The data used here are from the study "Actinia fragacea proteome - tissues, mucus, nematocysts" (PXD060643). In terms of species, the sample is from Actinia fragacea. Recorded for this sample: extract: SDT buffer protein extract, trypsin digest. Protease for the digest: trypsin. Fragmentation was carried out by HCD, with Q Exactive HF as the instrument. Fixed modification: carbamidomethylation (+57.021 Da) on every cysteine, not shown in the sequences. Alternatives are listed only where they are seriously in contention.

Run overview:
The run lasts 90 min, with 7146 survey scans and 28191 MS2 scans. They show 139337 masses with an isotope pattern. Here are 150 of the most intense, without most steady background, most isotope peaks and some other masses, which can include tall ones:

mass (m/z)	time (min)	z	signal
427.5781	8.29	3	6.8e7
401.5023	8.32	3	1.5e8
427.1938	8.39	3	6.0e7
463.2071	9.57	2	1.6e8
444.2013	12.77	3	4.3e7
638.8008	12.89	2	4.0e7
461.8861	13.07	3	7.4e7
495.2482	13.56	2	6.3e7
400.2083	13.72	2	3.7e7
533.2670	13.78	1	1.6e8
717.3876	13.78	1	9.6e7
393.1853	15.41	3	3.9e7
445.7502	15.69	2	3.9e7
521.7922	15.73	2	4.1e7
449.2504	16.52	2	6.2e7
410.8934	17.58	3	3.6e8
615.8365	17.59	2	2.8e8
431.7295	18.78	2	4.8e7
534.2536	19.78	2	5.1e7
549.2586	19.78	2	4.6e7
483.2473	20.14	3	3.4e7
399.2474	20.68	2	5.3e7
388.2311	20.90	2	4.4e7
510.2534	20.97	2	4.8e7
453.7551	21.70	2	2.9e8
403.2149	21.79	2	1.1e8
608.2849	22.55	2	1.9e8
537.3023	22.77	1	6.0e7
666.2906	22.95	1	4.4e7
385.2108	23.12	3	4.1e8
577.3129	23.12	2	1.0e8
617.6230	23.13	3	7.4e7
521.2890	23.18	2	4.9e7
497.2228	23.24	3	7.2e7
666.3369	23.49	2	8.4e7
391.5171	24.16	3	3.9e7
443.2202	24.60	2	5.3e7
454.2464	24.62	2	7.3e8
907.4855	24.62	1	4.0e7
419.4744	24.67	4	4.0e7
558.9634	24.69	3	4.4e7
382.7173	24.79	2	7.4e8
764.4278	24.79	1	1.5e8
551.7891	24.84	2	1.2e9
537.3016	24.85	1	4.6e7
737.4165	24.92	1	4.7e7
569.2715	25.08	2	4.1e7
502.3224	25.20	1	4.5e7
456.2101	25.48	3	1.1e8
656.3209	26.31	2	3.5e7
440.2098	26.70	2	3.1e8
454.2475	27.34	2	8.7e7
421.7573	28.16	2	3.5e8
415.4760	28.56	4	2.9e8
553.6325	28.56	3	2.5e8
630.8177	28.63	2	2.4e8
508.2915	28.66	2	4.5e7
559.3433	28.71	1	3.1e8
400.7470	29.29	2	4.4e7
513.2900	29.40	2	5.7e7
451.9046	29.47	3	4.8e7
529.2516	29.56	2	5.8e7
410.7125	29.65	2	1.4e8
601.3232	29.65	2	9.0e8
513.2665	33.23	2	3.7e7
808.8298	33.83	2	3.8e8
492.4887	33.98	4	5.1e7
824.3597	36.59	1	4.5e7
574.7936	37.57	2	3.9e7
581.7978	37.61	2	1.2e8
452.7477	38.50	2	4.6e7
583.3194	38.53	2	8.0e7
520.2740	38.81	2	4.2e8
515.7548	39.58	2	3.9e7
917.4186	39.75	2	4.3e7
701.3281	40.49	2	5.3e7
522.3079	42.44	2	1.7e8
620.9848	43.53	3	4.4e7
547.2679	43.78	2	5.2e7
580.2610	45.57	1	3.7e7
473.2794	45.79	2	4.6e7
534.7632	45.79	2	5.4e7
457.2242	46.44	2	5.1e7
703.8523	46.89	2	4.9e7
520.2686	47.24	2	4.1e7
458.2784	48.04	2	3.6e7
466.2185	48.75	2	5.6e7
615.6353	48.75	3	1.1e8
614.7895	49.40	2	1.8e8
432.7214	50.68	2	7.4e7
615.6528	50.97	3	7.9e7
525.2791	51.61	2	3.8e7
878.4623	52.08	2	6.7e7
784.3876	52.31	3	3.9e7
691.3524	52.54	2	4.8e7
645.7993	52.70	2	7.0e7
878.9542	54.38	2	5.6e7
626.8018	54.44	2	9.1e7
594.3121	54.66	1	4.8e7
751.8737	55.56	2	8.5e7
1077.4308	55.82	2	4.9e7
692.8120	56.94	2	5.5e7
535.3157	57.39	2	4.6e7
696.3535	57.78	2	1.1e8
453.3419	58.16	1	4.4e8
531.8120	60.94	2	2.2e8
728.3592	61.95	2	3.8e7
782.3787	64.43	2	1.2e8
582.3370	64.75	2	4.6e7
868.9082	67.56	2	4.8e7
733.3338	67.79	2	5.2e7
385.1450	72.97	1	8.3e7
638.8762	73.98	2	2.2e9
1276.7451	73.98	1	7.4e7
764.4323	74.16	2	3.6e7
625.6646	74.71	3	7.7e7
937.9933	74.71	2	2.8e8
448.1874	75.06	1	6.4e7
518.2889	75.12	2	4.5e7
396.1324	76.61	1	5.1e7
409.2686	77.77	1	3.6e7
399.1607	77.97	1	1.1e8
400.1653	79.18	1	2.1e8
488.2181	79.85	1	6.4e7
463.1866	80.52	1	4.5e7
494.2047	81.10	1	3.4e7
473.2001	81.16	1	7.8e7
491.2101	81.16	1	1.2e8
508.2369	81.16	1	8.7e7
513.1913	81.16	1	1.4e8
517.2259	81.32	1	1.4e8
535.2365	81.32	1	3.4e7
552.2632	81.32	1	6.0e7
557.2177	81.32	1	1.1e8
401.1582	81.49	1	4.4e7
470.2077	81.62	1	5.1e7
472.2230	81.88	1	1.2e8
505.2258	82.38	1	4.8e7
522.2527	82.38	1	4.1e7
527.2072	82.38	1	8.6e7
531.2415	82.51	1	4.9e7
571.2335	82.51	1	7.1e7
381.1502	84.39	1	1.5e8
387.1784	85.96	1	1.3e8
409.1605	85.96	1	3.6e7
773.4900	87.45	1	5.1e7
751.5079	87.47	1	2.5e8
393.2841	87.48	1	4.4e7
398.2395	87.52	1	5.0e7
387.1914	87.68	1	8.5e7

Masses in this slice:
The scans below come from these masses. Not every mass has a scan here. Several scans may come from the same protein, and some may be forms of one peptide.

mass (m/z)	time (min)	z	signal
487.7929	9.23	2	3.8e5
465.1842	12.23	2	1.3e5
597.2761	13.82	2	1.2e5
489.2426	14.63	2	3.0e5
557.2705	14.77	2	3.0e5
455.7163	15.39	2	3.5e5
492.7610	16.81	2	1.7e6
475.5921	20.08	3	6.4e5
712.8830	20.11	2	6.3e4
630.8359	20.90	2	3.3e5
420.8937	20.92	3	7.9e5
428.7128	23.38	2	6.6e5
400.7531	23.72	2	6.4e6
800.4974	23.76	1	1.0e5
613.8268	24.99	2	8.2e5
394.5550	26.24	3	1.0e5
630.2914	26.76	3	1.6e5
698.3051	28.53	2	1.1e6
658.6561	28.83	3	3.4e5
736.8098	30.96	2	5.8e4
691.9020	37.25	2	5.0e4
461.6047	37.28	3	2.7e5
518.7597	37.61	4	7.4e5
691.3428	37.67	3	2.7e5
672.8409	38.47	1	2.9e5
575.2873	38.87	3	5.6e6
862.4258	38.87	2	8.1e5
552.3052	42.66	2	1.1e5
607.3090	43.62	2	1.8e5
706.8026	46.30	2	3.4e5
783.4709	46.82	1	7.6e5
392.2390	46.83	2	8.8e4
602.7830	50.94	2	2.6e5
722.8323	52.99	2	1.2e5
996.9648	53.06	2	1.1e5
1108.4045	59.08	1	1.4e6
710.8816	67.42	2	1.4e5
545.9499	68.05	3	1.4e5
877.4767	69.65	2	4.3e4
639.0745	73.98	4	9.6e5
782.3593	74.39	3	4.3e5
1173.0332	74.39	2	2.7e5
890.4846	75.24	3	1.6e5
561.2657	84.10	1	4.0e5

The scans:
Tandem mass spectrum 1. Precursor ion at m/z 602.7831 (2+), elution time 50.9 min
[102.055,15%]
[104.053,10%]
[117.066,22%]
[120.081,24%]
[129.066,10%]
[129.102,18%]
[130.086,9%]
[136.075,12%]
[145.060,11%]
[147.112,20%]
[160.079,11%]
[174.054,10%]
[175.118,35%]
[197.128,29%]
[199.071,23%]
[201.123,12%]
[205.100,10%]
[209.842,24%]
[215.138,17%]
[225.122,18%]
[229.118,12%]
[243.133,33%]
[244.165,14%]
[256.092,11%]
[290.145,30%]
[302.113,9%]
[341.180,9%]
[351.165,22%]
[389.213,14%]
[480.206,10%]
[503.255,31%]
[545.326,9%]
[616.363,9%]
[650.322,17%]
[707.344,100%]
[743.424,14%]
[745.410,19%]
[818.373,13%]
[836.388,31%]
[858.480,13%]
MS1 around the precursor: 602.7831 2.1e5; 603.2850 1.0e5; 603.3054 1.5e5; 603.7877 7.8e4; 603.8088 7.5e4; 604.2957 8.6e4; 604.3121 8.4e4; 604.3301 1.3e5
Fragment assignments:
mz,ion
175.118,y1 +R
290.145,y2 +D
389.213,y3 +V
503.255,y4 +N
650.322,y5 +F
707.344,y6 +G
836.388,y7 +E
225.122,b2 +(pyro)-QI
818.373,y7-H2O
351.165,b4-H2O
480.206,b5-H2O
197.128,a2
117.066,internal GS-CO
145.060,internal GS
102.055,imm E
120.081,imm F
Candidate: (pyro)-QIGSEGFNVDR
Certainty: 0.99
Competing matches: none found

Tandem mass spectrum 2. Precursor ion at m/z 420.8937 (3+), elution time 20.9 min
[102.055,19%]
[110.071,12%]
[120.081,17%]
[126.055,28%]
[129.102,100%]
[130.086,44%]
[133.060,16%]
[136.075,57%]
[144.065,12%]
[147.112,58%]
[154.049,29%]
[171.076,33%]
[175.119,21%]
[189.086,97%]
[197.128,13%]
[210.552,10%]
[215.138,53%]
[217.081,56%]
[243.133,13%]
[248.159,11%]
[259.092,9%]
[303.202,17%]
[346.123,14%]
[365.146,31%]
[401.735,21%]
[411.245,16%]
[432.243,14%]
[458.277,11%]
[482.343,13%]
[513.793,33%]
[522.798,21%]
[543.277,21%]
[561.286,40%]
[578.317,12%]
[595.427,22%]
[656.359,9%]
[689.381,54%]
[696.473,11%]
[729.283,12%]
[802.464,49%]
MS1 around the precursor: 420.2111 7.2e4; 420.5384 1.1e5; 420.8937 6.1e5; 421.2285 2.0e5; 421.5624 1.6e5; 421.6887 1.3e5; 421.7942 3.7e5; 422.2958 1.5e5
Fragment assignments:
mz,ion
147.112,y1 +K
303.202,y3 +GV
432.243,y4 +E
561.286,y5 +E
689.381,y6 +K
802.464,y7 +L
401.735,y7++
458.277,y8++ +I
522.798,y9++ +E
217.081,b2 +SE
346.123,b3 +E
129.102,y1-H2O
130.086,y1-NH3
543.277,y5-H2O
513.793,y9-H2O++
578.317,y10-H2O++
189.086,a2
215.138,internal EI-CO
243.133,internal EI
259.092,internal EE
102.055,imm E
Candidate: SEEILKEEGVK
Certainty: 0.99
Competing matches: none found

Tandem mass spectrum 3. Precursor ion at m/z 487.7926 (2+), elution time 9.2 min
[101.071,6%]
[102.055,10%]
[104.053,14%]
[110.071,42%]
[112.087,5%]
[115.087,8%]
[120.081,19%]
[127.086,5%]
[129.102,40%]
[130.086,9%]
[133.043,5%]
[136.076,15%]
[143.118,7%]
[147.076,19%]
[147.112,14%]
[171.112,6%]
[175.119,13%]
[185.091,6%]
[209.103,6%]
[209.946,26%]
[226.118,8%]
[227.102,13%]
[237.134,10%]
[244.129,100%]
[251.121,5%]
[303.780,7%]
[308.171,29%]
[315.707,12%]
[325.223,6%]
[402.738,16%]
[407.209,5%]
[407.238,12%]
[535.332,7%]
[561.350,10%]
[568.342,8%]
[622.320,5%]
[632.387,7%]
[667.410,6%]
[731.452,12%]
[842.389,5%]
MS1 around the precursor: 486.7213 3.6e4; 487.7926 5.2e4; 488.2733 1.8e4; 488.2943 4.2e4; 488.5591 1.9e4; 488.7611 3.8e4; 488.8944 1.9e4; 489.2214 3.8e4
Fragment assignments:
mz,ion
147.076,y1 +Q
244.129,y2 +P
568.342,y5 +KPV
667.410,y6 +V
402.738,y7++ +H
171.112,b2 +VA
308.171,b3 +H
407.238,b4 +V
535.332,b5 +K
632.387,b6 +P
731.452,b7 +V
226.118,y2-H2O
227.102,y2-NH3
143.118,a2
209.103,internal AH
237.134,internal HV
325.223,internal VKP
101.071,imm Q
110.071,imm H
Candidate: VAHVKPVPQ
Certainty: 0.99
Competing matches: none found

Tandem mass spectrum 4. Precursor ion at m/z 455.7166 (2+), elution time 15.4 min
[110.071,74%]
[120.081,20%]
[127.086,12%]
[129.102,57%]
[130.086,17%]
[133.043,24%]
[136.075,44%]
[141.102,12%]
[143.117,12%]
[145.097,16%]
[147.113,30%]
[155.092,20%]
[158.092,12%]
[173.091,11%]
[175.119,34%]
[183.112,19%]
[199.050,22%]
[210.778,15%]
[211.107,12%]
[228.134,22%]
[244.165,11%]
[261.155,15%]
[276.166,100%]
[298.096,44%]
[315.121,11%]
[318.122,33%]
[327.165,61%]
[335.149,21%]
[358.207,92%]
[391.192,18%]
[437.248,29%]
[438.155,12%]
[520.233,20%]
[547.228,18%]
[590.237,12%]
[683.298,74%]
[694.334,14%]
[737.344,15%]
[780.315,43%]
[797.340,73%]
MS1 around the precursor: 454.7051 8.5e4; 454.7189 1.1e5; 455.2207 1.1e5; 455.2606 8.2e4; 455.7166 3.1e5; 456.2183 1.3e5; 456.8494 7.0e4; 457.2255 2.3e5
Fragment assignments:
mz,ion
175.119,y1 +R
276.166,y2 +T
683.298,y5 +YED
797.340,y6 +N
228.134,b2 +IN
391.192,b3 +Y
520.233,b4 +E
158.092,y1-NH3
780.315,y6-NH3
211.107,b2-NH3
136.075,imm Y
Candidate: INYEDTR
Certainty: 0.99
Competing matches: none found

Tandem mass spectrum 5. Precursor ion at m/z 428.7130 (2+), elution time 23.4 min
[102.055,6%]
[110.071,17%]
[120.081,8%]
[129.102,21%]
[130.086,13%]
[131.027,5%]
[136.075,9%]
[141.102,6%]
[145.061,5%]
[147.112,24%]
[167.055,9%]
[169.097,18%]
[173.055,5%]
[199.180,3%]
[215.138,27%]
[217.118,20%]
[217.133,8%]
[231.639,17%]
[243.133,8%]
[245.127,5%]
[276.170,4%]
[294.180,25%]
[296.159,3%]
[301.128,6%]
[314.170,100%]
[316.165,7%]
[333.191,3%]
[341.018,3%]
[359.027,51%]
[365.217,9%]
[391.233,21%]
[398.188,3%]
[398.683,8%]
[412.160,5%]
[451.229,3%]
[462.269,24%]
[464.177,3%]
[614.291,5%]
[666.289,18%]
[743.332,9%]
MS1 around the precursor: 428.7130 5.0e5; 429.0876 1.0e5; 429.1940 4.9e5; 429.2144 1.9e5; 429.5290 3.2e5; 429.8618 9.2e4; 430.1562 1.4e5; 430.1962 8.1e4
Fragment assignments:
mz,ion
217.118,y2 +PT
314.170,y3 +P
451.229,y4 +H
614.291,y5 +Y
743.332,y6 +E
243.133,b2 +IE
102.055,y1-H2O
296.159,y3-H2O
215.138,a2
110.071,imm H
136.075,imm Y
Candidate: IEYHPPT
Certainty: 0.99
Competing matches: none found

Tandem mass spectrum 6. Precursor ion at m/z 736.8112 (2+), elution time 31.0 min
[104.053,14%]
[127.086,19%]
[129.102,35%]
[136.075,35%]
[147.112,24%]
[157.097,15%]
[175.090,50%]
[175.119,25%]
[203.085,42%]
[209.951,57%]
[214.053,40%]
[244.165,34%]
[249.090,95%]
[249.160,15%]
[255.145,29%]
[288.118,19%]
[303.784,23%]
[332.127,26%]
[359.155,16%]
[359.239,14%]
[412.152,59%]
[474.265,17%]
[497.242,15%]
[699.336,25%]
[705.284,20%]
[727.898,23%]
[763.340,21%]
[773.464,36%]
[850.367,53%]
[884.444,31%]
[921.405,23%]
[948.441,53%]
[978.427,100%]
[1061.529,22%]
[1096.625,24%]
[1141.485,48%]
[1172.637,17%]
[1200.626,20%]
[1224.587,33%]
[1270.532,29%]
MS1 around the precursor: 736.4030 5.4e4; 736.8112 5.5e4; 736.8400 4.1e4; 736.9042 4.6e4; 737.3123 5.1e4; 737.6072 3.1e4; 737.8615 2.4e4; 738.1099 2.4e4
Fragment assignments:
mz,ion
175.119,y1 +R
359.239,y3 +IA
474.265,y4 +D
763.340,y6 +CE
850.367,y7 +S
921.405,y8 +A
978.427,y9 +G
1141.485,y10 +Y
1270.532,y11 +E
203.085,b2 +AM
332.127,b3 +E
175.090,a2
104.053,imm M
136.075,imm Y
Candidate: AMEYGASCEDIAR
Certainty: 0.99
Competing matches: none found

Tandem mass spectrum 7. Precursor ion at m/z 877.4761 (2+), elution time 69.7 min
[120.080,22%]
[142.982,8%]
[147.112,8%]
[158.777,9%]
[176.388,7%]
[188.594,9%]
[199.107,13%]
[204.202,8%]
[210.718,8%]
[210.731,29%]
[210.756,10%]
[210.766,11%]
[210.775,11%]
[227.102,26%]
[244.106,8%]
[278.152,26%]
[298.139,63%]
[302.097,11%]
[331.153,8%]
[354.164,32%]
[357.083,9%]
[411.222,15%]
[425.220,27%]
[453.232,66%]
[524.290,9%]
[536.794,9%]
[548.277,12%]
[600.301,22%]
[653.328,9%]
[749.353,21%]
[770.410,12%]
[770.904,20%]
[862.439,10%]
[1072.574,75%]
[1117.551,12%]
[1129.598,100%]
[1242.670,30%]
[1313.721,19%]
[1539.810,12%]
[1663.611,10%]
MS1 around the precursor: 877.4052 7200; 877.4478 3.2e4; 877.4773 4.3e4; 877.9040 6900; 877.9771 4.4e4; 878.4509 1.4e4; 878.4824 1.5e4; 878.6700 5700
Fragment assignments:
mz,ion
548.277,y4
749.353,y6 +SN
862.439,y7 +L
1072.574,y9 +PL
536.794,y9++
1129.598,y10 +G
1242.670,y11 +L
1313.721,y12 +A
1539.810,y14 +PE
770.410,y14++
298.139,internal PEA
411.222,internal PEAL
120.080,imm F
Candidate: LTPEALGPLLSNPEFR
Certainty: 0.99
Competing matches: none found

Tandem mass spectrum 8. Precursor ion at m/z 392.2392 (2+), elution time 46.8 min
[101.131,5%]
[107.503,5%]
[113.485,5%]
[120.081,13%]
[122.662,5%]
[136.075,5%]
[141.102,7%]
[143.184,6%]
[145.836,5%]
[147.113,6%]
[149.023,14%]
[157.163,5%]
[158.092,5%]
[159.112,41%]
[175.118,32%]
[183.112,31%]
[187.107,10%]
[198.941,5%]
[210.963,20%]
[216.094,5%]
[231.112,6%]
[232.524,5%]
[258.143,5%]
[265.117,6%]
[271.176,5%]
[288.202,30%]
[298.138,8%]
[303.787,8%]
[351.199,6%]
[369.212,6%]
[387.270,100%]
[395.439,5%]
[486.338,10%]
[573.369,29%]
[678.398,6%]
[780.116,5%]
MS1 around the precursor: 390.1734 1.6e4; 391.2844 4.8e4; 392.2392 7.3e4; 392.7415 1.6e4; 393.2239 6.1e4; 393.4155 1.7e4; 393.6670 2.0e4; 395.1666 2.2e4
Fragment assignments:
mz,ion
175.118,y1 +R
288.202,y2 +I
387.270,y3 +V
486.338,y4 +V
573.369,y5 +S
298.138,b3 +(pyro)-QVS
158.092,y1-NH3
271.176,y2-NH3
183.112,a2
159.112,internal VS-CO
187.107,internal VS
Candidate: (pyro)-QVSVVIR
Certainty: 0.99
Competing matches: none found

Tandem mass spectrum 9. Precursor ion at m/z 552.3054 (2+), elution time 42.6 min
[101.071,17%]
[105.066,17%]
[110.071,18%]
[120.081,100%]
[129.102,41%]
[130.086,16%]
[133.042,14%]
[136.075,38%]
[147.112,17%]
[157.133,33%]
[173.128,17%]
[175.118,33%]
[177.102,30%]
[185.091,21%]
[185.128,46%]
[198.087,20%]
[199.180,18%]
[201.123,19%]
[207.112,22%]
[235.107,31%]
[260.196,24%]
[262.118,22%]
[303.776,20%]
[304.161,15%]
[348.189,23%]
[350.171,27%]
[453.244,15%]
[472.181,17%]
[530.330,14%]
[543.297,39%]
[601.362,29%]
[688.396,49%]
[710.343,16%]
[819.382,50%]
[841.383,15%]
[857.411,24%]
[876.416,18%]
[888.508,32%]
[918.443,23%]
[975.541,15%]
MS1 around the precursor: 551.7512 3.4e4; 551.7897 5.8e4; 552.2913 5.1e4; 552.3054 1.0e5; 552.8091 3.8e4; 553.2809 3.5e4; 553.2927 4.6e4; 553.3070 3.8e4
Fragment assignments:
mz,ion
175.118,y1 +R
304.161,y2 +E
530.330,y4 +LI
601.362,y5 +A
688.396,y6 +S
888.508,y8 +SL
975.541,y9 +S
198.087,b2-H2O
101.071,a1
543.297,prec-H2O++
Candidate: QSSLSALIER
Certainty: 0.99
Competing matches: none found

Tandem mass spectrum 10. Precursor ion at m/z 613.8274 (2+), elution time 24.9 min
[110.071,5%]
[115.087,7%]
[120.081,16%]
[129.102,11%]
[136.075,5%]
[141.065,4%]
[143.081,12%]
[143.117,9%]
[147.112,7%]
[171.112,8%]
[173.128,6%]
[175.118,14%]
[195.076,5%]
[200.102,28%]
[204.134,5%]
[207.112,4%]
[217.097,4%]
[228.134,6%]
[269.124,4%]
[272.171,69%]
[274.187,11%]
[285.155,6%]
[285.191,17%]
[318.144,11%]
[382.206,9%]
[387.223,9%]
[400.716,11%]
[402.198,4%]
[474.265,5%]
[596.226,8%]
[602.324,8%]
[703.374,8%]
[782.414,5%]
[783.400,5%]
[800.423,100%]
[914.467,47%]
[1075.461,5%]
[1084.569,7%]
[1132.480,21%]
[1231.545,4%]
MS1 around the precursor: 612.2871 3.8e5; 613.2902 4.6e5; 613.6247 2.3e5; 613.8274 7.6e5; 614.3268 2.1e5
Fragment assignments:
mz,ion
175.118,y1 +R
274.187,y2 +V
474.265,y4 +AE
602.324,y5 +Q
703.374,y6 +T
800.423,y7 +P
400.716,y7++
914.467,y8 +N
1084.569,y10 +GL
143.081,b2 +AA
200.102,b3 +G
782.414,y7-H2O
783.400,y7-NH3
115.087,a2
143.117,internal GL-CO
171.112,internal GL
228.134,internal LN
285.155,internal GLN
382.206,internal GLNP
Candidate: AAGLNPTQAEVR
Certainty: 0.99
Competing matches: none found

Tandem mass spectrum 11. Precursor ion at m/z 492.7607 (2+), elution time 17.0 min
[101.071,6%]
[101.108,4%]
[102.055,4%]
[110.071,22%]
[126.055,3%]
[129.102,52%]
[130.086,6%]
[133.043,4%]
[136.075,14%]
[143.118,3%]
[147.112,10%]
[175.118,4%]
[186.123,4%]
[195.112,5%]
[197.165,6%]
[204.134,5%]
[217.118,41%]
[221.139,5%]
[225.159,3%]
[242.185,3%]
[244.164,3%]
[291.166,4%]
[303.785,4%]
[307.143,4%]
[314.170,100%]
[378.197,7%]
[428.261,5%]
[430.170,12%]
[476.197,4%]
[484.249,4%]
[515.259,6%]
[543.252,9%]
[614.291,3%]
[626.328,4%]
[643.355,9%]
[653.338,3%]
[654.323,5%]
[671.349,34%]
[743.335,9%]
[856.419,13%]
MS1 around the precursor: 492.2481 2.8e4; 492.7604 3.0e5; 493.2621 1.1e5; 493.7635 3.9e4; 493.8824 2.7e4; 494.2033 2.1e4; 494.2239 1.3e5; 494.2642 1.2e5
Against scan 5, the neutral mass is about 128.10 Da heavier. Shared peaks include that scan's y2, y3, y5 and y6.
Fragment assignments:
mz,ion
217.118,y2 +PT
314.170,y3 +P
614.291,y5 +YH
743.335,y6 +E
856.419,y7 +I
242.185,b2 +KI
671.349,b5 +EYH
102.055,y1-H2O
225.159,b2-NH3
653.338,b5-H2O
654.323,b5-NH3
101.108,a1
643.355,a5
484.249,prec-NH3++
195.112,internal PP
430.170,internal EYH
543.252,internal IEYH
110.071,imm H
136.075,imm Y
Candidate: KIEYHPPT
Certainty: 0.99
Competing matches: none found

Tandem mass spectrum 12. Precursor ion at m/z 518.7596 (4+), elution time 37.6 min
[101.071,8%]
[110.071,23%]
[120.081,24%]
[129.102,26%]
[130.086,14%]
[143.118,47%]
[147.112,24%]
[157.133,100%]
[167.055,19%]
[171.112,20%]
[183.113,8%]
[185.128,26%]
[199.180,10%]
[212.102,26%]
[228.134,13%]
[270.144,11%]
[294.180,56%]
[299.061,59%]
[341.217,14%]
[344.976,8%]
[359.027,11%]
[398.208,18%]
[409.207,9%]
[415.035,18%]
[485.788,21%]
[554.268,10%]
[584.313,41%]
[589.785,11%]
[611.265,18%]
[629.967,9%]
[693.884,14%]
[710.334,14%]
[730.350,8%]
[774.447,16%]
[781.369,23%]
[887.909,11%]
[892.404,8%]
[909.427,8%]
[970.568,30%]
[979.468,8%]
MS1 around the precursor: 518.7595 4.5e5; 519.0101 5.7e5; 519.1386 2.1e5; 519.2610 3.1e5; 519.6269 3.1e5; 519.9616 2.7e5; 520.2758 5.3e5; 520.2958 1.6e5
Fragment assignments:
mz,ion
147.112,y1 +K
294.180,y2 +F
409.207,y3 +D
611.265,y5 +SD
710.334,y6 +V
781.369,y7 +A
909.427,y8 +Q
730.350,y12++
887.909,y15++ +NNS
629.967,y16+++ +L
185.128,b2 +AL
129.102,y1-H2O
130.086,y1-NH3
892.404,y8-NH3
157.133,a2
143.118,internal AV-CO
171.112,internal AV
228.134,internal LN
341.217,internal LLN
101.071,imm Q
110.071,imm H
120.081,imm F
Candidate: ALLNNSHLYHQAVSDDFK
Certainty: 0.99
Competing matches: none found

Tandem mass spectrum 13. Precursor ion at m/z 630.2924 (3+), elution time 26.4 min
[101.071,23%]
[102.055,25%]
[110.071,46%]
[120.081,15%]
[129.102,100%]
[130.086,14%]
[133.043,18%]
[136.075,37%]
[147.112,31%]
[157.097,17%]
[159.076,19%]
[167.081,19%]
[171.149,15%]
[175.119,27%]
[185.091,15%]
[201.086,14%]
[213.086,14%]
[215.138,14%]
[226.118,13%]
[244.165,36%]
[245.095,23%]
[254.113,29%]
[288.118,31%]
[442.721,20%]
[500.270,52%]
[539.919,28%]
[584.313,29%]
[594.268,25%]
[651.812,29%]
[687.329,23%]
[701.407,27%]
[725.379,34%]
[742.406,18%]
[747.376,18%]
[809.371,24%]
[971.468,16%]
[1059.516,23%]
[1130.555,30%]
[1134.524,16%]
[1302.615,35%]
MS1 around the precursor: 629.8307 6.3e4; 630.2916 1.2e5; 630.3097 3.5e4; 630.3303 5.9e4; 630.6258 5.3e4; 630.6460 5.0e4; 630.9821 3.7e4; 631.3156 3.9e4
Fragment assignments:
mz,ion
175.119,y1 +R
584.313,y6
747.376,y7 +Y
442.721,y8++ +H
971.468,y9 +S
1134.524,y10 +Y
1302.615,y12 +PA
651.812,y12++
687.329,y13++ +A
809.371,y15++ +PM(ox)
539.919,y15+++
185.091,b2 +PS
167.081,b2-H2O
254.113,b3-H2O
157.097,a2
110.071,imm H
136.075,imm Y
Candidate: PSSPM(ox)APAYSHYTGGPPR
Certainty: 0.70
Competing matches: PSSP(ox)MAPAYSHYTGGPPR, 0.25
Localization is not certain.

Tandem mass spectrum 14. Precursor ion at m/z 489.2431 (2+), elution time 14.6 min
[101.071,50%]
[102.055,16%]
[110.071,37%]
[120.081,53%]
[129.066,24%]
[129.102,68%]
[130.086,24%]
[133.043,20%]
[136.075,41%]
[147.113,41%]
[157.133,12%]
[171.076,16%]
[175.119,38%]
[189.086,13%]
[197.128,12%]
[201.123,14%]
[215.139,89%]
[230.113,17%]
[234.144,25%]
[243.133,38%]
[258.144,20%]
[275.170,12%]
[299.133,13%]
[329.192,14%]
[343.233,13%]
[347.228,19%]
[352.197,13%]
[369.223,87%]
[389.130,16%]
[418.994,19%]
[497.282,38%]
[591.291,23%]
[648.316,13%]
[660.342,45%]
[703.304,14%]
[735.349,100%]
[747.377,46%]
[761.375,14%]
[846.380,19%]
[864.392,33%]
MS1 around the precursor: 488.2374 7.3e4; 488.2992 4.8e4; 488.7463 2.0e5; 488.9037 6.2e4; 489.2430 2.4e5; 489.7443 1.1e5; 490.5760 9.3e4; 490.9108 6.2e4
Fragment assignments:
mz,ion
147.113,y1 +K
234.144,y2 +S
347.228,y3 +L
591.291,y5 +DE
648.316,y6 +G
735.349,y7 +S
864.392,y8 +E
243.133,b2 +IE
129.102,y1-H2O
130.086,y1-NH3
846.380,y8-H2O
215.139,a2
389.130,internal ESGD
102.055,imm E
Candidate: IESGDELSK
Certainty: 0.99
Competing matches: none found

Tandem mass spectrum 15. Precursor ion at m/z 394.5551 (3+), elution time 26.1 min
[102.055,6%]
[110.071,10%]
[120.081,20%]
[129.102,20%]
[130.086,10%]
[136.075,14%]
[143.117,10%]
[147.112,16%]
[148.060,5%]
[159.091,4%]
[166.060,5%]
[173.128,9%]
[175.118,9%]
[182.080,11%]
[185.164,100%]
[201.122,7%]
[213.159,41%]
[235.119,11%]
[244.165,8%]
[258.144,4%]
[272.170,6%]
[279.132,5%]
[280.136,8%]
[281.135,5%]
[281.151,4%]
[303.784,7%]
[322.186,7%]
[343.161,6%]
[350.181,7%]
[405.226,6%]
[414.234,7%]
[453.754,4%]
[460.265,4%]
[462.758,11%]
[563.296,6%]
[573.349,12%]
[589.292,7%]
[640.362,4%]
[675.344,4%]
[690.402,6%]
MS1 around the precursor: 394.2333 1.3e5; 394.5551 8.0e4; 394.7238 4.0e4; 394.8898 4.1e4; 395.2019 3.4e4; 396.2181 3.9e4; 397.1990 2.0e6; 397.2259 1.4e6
Fragment assignments:
mz,ion
147.112,y1 +K
690.402,y6
414.234,y7++ +H
462.758,y8++ +P
258.144,b3 +SGI
453.754,b9++
129.102,y1-H2O
130.086,y1-NH3
405.226,y7-H2O++
102.055,imm E
110.071,imm H
Candidate: SGIPHTSILEK
Certainty: 0.99
Competing matches: none found

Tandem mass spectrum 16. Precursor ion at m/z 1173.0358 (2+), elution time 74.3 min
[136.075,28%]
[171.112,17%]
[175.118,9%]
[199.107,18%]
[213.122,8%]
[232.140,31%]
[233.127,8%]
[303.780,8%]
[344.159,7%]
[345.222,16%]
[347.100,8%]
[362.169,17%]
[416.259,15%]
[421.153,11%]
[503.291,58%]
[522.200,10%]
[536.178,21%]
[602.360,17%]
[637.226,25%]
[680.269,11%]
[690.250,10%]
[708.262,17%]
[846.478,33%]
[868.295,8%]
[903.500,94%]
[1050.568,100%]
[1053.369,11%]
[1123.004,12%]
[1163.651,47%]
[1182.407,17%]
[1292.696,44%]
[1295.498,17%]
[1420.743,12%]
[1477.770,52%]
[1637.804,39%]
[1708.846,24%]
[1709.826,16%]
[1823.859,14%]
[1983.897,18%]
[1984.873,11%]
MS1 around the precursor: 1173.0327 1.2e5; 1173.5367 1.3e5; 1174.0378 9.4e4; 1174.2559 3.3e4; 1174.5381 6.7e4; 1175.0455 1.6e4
Fragment assignments:
mz,ion
175.118,y1 +R
232.140,y2 +G
345.222,y3 +I
416.259,y4 +A
503.291,y5 +S
602.360,y6 +V
846.478,y8 +PF
903.500,y9 +G
1050.568,y10 +F
1163.651,y11 +I
1292.696,y12 +E
1420.743,y13 +Q
1477.770,y14 +G
1637.804,y15 +C
1708.846,y16 +A
1823.859,y17 +D
1983.897,y18 +C
199.107,b2 +TP
362.169,b3 +Y
522.200,b4 +C
637.226,b5 +D
708.262,b6 +A
868.295,b7 +C
1053.369,b9 +GQ
1182.407,b10 +E
1295.498,b11 +I
344.159,b3-H2O
690.250,b6-H2O
171.112,a2
680.269,a6
347.100,internal CDA
421.153,internal PYC
536.178,internal PYCD
136.075,imm Y
Candidate: TPYCDACGQEIFGPFVSAIGR
Certainty: 0.99
Competing matches: none found

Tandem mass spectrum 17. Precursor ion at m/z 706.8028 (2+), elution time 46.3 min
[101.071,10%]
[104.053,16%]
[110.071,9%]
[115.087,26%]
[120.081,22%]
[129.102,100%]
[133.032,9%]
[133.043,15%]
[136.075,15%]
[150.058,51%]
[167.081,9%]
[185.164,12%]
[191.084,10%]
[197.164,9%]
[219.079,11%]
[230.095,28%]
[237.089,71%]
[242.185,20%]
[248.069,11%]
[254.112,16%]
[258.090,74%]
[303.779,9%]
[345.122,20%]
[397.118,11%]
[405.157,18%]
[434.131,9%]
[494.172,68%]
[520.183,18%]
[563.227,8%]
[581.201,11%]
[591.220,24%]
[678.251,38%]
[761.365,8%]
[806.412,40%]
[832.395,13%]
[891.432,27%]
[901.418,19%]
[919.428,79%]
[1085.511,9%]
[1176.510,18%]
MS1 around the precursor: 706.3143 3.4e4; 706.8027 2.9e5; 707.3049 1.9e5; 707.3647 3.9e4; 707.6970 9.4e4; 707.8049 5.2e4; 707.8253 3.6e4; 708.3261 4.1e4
Fragment assignments:
mz,ion
150.058,y1 +M
237.089,y2 +S
397.118,y3 +C
494.172,y4 +P
581.201,y5 +S
242.185,b2 +KL
761.365,b6
832.395,b7 +A
919.428,b8 +S
1176.510,b10 +PC
219.079,y2-H2O
901.418,b8-H2O
891.432,a8
230.095,internal PC-CO
248.069,internal CS
258.090,internal PC
345.122,internal SPC
405.157,internal PFC
434.131,internal CDAS
520.183,internal PFCD
591.220,internal PFCDA
678.251,internal PFCDAS
104.053,imm M
120.081,imm F
133.043,imm C(cam)
Candidate: KLPFCDASPCSM
Certainty: 0.99
Competing matches: none found

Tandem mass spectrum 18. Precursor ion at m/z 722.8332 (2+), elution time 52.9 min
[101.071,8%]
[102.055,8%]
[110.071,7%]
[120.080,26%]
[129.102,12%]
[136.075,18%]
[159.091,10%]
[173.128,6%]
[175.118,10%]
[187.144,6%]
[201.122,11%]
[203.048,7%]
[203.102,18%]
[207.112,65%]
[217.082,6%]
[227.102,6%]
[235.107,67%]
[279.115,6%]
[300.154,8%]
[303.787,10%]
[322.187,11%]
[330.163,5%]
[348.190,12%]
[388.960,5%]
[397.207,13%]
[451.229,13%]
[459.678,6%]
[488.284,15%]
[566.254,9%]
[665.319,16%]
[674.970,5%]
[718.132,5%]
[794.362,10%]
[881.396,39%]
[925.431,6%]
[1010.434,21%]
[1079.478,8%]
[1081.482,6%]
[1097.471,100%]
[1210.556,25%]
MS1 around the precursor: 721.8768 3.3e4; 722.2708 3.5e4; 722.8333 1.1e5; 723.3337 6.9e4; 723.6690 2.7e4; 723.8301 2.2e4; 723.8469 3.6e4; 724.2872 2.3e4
Fragment assignments:
mz,ion
175.118,y1 +R
322.187,y2 +F
451.229,y3 +E
566.254,y4 +D
665.319,y5 +V
794.362,y6 +E
881.396,y7 +S
1010.434,y8 +E
1097.471,y9 +S
1210.556,y10 +I
235.107,b2 +SF
348.190,b3 +I
207.112,a2
173.128,internal IS-CO
201.122,internal IS
217.082,internal SE
330.163,internal ISE
102.055,imm E
120.080,imm F
Candidate: SFISESEVDEFR
Certainty: 0.99
Competing matches: none found

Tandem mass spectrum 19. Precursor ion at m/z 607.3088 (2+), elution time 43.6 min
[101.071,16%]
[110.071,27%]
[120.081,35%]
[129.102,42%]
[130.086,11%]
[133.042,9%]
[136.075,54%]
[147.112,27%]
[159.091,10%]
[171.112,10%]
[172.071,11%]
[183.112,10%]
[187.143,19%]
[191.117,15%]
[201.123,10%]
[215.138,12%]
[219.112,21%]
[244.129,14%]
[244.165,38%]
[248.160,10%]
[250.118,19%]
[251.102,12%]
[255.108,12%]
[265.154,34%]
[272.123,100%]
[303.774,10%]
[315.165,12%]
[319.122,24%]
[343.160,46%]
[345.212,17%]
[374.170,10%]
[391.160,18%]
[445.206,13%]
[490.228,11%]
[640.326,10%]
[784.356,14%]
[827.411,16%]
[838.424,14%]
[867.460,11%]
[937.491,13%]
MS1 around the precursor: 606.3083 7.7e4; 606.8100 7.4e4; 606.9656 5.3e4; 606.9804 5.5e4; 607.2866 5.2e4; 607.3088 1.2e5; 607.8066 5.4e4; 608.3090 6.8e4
Fragment assignments: no assignments
Candidate: no reliable match

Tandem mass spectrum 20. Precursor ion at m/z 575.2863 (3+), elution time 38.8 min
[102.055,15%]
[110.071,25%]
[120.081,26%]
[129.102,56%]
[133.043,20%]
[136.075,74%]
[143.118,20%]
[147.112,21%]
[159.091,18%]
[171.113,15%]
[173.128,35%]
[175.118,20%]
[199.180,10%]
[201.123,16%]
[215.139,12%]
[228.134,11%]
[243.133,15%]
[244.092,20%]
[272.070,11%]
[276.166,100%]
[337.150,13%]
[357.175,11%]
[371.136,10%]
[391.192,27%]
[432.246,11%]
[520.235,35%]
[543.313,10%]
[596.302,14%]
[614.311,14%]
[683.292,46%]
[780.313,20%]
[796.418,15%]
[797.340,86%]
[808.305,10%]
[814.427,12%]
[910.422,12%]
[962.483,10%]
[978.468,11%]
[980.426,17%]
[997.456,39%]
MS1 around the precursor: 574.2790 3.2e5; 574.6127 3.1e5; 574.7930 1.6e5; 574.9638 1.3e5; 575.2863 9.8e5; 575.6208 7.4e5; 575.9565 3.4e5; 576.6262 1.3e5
Compared with scan 4, the neutral mass is about 813.42 Da heavier. Recurring here: that scan's y1, y2, y5 and y6.
Fragment assignments:
mz,ion
175.118,y1 +R
276.166,y2 +T
391.192,y3 +D
520.235,y4 +E
683.292,y5 +Y
797.340,y6 +N
910.422,y7 +I
997.456,y8 +S
614.311,b5
814.427,b7 +LS
780.313,y6-NH3
980.426,y8-NH3
596.302,b5-H2O
796.418,b7-H2O
102.055,a1
173.128,internal LS-CO
201.123,internal LS
228.134,internal IN
244.092,internal DQ
357.175,internal DQI
136.075,imm Y
Candidate: EKDQILSINYEDTR
Certainty: 0.99
Competing matches: none found

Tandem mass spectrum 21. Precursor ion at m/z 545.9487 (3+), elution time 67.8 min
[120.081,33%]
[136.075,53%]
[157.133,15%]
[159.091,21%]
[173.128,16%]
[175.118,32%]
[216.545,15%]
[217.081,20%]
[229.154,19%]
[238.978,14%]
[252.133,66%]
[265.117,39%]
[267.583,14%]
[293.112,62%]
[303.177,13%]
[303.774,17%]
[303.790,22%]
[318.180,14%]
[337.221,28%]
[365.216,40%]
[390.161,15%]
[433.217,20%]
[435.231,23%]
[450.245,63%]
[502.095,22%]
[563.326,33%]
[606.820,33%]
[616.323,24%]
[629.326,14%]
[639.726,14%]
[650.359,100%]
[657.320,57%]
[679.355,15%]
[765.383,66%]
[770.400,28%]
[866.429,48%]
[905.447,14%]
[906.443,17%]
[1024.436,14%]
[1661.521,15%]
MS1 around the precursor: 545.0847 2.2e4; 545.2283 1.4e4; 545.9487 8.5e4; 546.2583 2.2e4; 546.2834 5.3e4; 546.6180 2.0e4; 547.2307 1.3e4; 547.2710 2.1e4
Fragment assignments:
mz,ion
175.118,y1 +R
303.177,y2 +Q
450.245,y3 +F
563.326,y4 +L
650.359,y5 +S
765.383,y6 +D
866.429,y7 +T
293.112,b2 +YE
657.320,b6
770.400,b7 +I
433.217,y3-NH3
606.820,y11-H2O++
265.117,a2
629.326,a6
217.081,internal TD
252.133,internal PPG
365.216,internal IPPG
120.081,imm F
136.075,imm Y
Candidate: YEIPPGITDSLFQR
Certainty: 0.99
Competing matches: none found

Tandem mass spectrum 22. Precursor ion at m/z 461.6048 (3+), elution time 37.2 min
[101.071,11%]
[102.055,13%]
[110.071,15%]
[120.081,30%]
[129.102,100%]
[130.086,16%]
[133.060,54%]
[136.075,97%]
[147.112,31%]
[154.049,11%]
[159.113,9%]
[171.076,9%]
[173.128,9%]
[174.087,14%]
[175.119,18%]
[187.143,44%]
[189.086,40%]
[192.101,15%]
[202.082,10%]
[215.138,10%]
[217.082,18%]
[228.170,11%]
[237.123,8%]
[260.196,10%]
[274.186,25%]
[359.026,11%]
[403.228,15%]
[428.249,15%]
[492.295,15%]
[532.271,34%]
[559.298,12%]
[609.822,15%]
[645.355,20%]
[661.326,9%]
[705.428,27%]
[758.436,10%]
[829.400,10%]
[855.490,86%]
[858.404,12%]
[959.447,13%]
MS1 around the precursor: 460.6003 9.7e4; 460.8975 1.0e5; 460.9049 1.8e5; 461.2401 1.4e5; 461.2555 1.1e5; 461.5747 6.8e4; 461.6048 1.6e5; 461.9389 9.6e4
Fragment assignments:
mz,ion
175.119,y1 +R
274.186,y2 +V
403.228,y3 +E
532.271,y4 +E
645.355,y5 +L
758.436,y6 +L
855.490,y7 +P
428.249,y7++
492.295,y8++ +K
202.082,b2 +NS
174.087,a2
102.055,imm E
Candidate: NSVVKPLLEEVR
Certainty: 0.99
Competing matches: none found

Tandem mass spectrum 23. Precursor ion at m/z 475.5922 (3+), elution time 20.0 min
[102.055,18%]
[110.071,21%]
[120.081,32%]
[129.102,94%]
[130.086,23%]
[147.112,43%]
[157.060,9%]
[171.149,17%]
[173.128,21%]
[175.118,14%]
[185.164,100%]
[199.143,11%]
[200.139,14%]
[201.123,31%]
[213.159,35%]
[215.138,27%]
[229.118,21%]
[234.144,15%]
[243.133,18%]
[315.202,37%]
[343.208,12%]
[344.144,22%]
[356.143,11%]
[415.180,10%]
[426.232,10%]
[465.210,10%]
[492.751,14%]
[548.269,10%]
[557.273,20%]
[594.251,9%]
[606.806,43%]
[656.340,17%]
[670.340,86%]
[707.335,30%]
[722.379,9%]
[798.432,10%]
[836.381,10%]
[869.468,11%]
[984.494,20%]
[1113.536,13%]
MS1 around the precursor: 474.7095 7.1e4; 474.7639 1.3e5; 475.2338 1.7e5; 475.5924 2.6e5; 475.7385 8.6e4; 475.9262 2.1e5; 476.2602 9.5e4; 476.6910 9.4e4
Fragment assignments:
mz,ion
147.112,y1 +K
315.202,y3 +PA
670.340,y6 +PEE
798.432,y7 +K
869.468,y8 +A
984.494,y9 +D
492.751,y9++
1113.536,y10 +E
557.273,y10++
606.806,y11++ +V
656.340,y12++ +V
213.159,b2 +IV
129.102,y1-H2O
130.086,y1-NH3
200.139,y2-H2O
201.123,y2-NH3
426.232,y4-H2O
548.269,y10-H2O++
185.164,a2
171.149,internal VV-CO
199.143,internal VV
229.118,internal VE
344.144,internal VED
356.143,internal PEE
415.180,internal VEDA
102.055,imm E
Candidate: IVVEDAKPEEPAK
Certainty: 0.99
Competing matches: none found

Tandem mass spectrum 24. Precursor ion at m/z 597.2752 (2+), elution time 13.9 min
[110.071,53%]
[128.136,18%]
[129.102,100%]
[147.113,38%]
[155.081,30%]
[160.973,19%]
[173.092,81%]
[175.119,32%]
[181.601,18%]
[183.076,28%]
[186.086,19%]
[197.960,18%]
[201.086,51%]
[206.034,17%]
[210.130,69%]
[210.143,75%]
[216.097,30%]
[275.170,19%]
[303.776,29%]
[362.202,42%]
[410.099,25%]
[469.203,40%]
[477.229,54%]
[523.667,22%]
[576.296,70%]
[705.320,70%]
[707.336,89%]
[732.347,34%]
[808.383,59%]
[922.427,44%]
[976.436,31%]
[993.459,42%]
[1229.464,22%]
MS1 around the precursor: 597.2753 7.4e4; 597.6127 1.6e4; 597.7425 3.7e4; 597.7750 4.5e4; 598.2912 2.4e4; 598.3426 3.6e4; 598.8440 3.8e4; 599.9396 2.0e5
Fragment assignments:
mz,ion
147.113,y1 +K
275.170,y2 +Q
362.202,y3 +S
477.229,y4 +D
576.296,y5 +V
707.336,y6 +M
808.383,y7 +T
922.427,y8 +N
993.459,y9 +A
201.086,b2 +EA
129.102,y1-H2O
976.436,y9-NH3
183.076,b2-H2O
469.203,b5-H2O
173.092,a2
186.086,internal AN
216.097,internal NT
Candidate: EAANTMVDSQK
Certainty: 0.99
Competing matches: none found

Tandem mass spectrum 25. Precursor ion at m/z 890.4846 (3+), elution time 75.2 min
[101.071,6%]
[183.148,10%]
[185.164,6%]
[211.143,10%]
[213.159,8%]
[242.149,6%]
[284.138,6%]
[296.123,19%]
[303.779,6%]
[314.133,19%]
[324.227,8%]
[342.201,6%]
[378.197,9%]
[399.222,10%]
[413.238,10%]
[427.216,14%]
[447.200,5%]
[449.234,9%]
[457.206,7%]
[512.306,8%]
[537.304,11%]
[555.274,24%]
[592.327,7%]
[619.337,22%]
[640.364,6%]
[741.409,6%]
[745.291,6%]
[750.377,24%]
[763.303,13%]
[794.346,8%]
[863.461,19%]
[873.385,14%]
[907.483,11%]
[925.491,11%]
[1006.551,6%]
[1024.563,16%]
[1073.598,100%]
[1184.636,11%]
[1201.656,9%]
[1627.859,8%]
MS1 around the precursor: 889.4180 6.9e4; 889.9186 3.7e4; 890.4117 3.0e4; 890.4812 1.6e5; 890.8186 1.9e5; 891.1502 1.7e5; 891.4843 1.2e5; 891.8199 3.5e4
Fragment assignments:
mz,ion
378.197,y4
449.234,y5 +A
619.337,y7 +GL
750.377,y8 +M
863.461,y9 +L
1073.598,y11 +PL
537.304,y11++
1201.656,y12 +Q
1627.859,y16
213.159,b2 +VL
342.201,b3 +E
413.238,b4 +A
512.306,b5 +V
640.364,b6 +Q
741.409,b7 +T
1184.636,y12-NH3
592.327,y12-H2O++
925.491,b9-H2O
1024.563,b10-H2O
185.164,a2
183.148,internal PL-CO
211.143,internal PL
242.149,internal IQ
296.123,internal PSE-H2O
314.133,internal PSE
324.227,internal PLL
399.222,internal TTVP
427.216,internal PSEI
555.274,internal PSEIQ
101.071,imm Q
Candidate: VLEAVQTTTVPSEIQPLLMGLAGSSK
Certainty: 0.99
Competing matches: none found

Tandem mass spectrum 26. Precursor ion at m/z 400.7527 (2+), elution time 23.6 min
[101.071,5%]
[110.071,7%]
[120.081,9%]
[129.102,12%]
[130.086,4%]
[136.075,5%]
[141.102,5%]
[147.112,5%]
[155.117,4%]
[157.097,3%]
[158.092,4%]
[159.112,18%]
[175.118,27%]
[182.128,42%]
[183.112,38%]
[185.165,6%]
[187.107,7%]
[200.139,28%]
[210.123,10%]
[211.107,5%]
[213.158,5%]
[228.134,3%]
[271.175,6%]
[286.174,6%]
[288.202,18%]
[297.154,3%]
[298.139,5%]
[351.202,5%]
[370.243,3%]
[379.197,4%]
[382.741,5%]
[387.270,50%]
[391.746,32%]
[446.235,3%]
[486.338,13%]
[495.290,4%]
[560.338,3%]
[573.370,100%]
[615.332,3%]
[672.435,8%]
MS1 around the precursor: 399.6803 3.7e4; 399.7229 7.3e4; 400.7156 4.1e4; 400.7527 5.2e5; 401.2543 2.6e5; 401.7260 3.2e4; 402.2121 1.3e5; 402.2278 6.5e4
Compared with scan 8, the neutral mass is about 17.03 Da heavier. Recurring here: scan 8's y1, y2, y3, y4 and y5.
Fragment assignments:
mz,ion
175.118,y1 +R
288.202,y2 +I
387.270,y3 +V
486.338,y4 +V
573.370,y5 +S
672.435,y6 +V
228.134,b2 +QV
158.092,y1-NH3
271.175,y2-NH3
370.243,y3-NH3
210.123,b2-H2O
211.107,b2-NH3
297.154,b3-H2O
298.139,b3-NH3
495.290,b5-H2O
101.071,a1
200.139,a2
391.746,prec-H2O++
159.112,internal VS-CO
185.165,internal VI-CO
187.107,internal VS
213.158,internal VI
286.174,internal VSV
Candidate: QVSVVIR
Certainty: 0.99
Competing matches: none found

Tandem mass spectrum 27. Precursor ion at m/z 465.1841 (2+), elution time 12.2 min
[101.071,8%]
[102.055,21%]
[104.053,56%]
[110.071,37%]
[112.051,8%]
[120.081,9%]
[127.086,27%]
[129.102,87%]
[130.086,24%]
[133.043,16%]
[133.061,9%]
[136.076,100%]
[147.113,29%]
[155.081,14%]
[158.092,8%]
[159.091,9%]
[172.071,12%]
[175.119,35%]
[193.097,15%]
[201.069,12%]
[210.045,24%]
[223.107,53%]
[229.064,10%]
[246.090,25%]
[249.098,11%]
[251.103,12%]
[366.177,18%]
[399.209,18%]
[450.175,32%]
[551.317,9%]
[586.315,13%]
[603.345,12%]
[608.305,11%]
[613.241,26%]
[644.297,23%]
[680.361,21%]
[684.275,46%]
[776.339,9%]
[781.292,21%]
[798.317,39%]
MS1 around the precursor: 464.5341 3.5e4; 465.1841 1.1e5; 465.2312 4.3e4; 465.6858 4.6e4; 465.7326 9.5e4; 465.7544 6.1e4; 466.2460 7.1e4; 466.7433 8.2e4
Fragment assignments:
mz,ion
175.119,y1 +R
450.175,y3 +CD
613.241,y4 +Y
684.275,y5 +A
798.317,y6 +N
246.090,b2 +MN
158.092,y1-NH3
781.292,y6-NH3
229.064,b2-NH3
104.053,imm M
133.043,imm C(cam)
136.076,imm Y
Candidate: MNAYCDR
Certainty: 0.99
Competing matches: none found

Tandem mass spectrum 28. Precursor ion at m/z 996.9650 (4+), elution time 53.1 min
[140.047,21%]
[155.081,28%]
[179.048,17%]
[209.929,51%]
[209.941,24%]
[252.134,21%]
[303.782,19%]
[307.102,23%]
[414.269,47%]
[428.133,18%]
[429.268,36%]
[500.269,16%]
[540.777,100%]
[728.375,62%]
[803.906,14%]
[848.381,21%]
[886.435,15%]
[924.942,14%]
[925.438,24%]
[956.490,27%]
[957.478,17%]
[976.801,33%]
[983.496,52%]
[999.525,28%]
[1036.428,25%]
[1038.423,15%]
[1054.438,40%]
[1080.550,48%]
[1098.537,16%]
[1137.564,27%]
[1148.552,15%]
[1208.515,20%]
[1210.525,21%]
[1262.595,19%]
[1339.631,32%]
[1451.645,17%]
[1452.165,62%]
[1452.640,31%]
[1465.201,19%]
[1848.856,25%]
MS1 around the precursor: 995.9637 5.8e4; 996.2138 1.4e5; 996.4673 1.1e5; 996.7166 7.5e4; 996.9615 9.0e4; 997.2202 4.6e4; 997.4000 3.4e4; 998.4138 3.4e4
Fragment assignments: no assignments
Candidate: unidentified

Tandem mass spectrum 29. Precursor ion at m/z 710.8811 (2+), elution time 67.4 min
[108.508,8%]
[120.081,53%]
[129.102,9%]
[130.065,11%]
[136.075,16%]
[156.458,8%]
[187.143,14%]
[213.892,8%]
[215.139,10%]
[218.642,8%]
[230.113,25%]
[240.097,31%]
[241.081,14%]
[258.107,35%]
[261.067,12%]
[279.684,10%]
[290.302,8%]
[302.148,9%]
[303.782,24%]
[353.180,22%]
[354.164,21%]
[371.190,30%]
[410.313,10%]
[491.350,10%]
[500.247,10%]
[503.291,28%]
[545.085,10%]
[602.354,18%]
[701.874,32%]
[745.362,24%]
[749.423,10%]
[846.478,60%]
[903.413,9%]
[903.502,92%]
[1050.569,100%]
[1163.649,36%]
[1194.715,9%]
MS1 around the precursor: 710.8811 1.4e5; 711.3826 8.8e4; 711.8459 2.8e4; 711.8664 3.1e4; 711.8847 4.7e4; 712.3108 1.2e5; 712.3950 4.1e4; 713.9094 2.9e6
Relative to scan 16, the neutral mass is about 924.31 Da lighter. Shared peaks include scan 16's y5, y6, y8, y9, y10 and y11. Moved by the same mass: that scan's b11 to 371.190 (b3 here).
Fragment assignments:
mz,ion
503.291,y5
602.354,y6 +V
749.423,y7 +F
846.478,y8 +P
903.502,y9 +G
1050.569,y10 +F
1163.649,y11 +I
258.107,b2 +QE
371.190,b3 +I
240.097,b2-H2O
241.081,b2-NH3
353.180,b3-H2O
354.164,b3-NH3
500.247,b4-H2O
230.113,a2
701.874,prec-H2O++
302.148,internal FGP
120.081,imm F
Candidate: QEIFGPFVSAIGR
Certainty: 0.99
Competing matches: none found

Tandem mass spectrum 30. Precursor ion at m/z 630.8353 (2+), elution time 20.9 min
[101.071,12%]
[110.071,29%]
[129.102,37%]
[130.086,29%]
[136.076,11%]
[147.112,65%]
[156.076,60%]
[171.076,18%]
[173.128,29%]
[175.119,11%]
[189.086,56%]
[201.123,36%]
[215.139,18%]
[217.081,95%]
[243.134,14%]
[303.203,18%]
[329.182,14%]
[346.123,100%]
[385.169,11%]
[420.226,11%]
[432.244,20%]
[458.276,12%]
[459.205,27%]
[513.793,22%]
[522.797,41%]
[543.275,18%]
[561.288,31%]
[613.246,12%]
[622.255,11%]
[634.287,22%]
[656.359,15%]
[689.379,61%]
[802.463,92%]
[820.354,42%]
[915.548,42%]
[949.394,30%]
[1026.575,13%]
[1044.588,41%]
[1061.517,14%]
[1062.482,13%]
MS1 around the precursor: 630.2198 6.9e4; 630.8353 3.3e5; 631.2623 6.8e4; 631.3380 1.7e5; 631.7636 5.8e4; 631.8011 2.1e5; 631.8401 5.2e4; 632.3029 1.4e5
Same neutral mass as scan 2, in a different charge state and at about the same time. The peaks in common include scan 2's y1, y3, y4, y5, y6, y7, y8++ and y9++.
Fragment assignments:
mz,ion
147.112,y1 +K
303.203,y3 +GV
432.244,y4 +E
561.288,y5 +E
689.379,y6 +K
802.463,y7 +L
915.548,y8 +I
458.276,y8++
1044.588,y9 +E
522.797,y9++
217.081,b2 +SE
346.123,b3 +E
459.205,b4 +I
129.102,y1-H2O
130.086,y1-NH3
543.275,y5-H2O
1026.575,y9-H2O
513.793,y9-H2O++
189.086,a2
215.139,internal EI-CO
243.134,internal EI
Candidate: SEEILKEEGVK
Certainty: 0.99
Competing matches: none found
Probable second peptide in the scan: SLLEGEGSSGGGGR, charge 2, m/z 631.80; its peaks: y1 175.119, b2 201.123, y8 634.287, y10 820.354, y11 949.394, y12 1062.482

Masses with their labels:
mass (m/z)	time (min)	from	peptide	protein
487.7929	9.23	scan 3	VAHVKPVPQ	Death-associated protein 1-like (A0A6P8GZT7)
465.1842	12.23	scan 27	MNAYCDR	Small ubiquitin-related modifier (A0A6P8JFU1)
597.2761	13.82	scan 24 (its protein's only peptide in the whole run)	EAANTMVDSQK	Transcobalamin-2-like (A0A6P8HXQ5) (rests on one peptide)
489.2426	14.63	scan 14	IESGDELSK	Coactosin-like protein (A0A6P8HC14)
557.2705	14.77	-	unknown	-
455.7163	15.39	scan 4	INYEDTR	PDZ and LIM domain protein 5-like isoform X2 (A0A6P8J3P7)
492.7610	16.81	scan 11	KIEYHPPT	C-type mannose receptor 2-like (A0A6P8IC09)
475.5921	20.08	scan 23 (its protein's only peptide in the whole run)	IVVEDAKPEEPAK	Pollen-specific leucine-rich repeat extensin-like protein 1 isoform X1 (A0A6P8IL92) (rests on one peptide)
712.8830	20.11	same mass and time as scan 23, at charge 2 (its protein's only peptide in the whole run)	IVVEDAKPEEPAK	Pollen-specific leucine-rich repeat extensin-like protein 1 isoform X1 (A0A6P8IL92) (rests on one peptide)
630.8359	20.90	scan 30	SEEILKEEGVK	Dihydrolipoyl dehydrogenase (A0A6P8H1U8)
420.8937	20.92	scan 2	SEEILKEEGVK	Dihydrolipoyl dehydrogenase (A0A6P8H1U8)
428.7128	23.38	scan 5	IEYHPPT	C-type mannose receptor 2-like (A0A6P8IC09)
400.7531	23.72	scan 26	QVSVVIR	Counting factor 60-like (A0A6P8I8L1)
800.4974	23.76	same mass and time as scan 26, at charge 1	QVSVVIR	Counting factor 60-like (A0A6P8I8L1)
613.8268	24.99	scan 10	AAGLNPTQAEVR	Myosin-2 essential light chain-like (A0A6P8HQL0)
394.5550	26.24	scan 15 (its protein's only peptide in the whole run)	SGIPHTSILEK	Uncharacterized protein LOC116294035 (A0A6P8HQN2) (rests on one peptide)
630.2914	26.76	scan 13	PSSPM(ox)APAYSHYTGGPPR (site uncertain)	PDZ and LIM domain protein 5-like isoform X2 (A0A6P8J3P7)
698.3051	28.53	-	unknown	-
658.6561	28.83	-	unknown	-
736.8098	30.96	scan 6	AMEYGASCEDIAR	Dihydrolipoyl dehydrogenase (A0A6P8H1U8)
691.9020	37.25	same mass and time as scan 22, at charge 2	NSVVKPLLEEVR	Counting factor 60-like (A0A6P8I8L1)
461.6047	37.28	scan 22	NSVVKPLLEEVR	Counting factor 60-like (A0A6P8I8L1)
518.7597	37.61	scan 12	ALLNNSHLYHQAVSDDFK	Dihydrolipoyl dehydrogenase (A0A6P8H1U8)
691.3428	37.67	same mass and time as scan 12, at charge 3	ALLNNSHLYHQAVSDDFK	Dihydrolipoyl dehydrogenase (A0A6P8H1U8)
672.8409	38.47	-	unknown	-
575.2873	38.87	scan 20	EKDQILSINYEDTR	PDZ and LIM domain protein 5-like isoform X2 (A0A6P8J3P7)
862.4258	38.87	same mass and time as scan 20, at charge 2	EKDQILSINYEDTR	PDZ and LIM domain protein 5-like isoform X2 (A0A6P8J3P7)
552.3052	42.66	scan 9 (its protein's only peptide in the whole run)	QSSLSALIER	Poly [ADP-ribose] polymerase tankyrase-like (A0A6P8IH97) (rests on one peptide)
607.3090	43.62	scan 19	unknown	-
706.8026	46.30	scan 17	KLPFCDASPCSM	Counting factor 60-like (A0A6P8I8L1)
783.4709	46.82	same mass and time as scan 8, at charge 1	(pyro)-QVSVVIR	Counting factor 60-like (A0A6P8I8L1)
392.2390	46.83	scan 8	(pyro)-QVSVVIR	Counting factor 60-like (A0A6P8I8L1)
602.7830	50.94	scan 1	(pyro)-QIGSEGFNVDR	PDZ and LIM domain protein 5-like isoform X2 (A0A6P8J3P7)
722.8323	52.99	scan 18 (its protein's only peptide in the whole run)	SFISESEVDEFR	PSME3-interacting protein-like isoform X1 (A0A6P8HYM3) (rests on one peptide)
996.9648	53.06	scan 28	unknown	-
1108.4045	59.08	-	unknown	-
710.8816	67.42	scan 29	QEIFGPFVSAIGR	PDZ and LIM domain protein 5-like isoform X2 (A0A6P8J3P7)
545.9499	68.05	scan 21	YEIPPGITDSLFQR	Counting factor 60-like (A0A6P8I8L1)
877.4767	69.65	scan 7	LTPEALGPLLSNPEFR	Proteasomal ubiquitin receptor ADRM1-A-like isoform X1 (A0A6P8HFS6)
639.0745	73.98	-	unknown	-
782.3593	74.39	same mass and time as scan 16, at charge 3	TPYCDACGQEIFGPFVSAIGR	PDZ and LIM domain protein 5-like isoform X2 (A0A6P8J3P7)
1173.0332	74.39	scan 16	TPYCDACGQEIFGPFVSAIGR	PDZ and LIM domain protein 5-like isoform X2 (A0A6P8J3P7)
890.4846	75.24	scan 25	VLEAVQTTTVPSEIQPLLMGLAGSSK	Aminopeptidase N-like (A0A6P8HWU7)
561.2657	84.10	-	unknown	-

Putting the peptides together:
- Scans 1, 4, 13, 16, 20 and 29: 6 peptides of PDZ and LIM domain protein 5-like isoform X2 (LOC116308055, A0A6P8J3P7, Actinia tenebrosa). These scans cover residues 50-63, 155-172, 410-430 and 504-514 of its 586 residues.
- Scans 2, 6, 12 and 30: 3 peptides of Dihydrolipoyl dehydrogenase (LOC116287806, A0A6P8H1U8, Actinia tenebrosa). These scans cover residues 92-109, 407-417 and 472-484 of its 511 residues.
- Scans 5 and 11: 2 peptides of C-type mannose receptor 2-like (LOC116298774, A0A6P8IC09, Actinia tenebrosa). These scans cover residues 317-324 of its 324 residues.
- Scans 8, 17, 21, 22 and 26: 4 peptides of Counting factor 60-like (LOC116299823, A0A6P8I8L1, Actinia tenebrosa). These scans cover residues 49-55, 230-241, 270-283 and 395-406 of its 448 residues.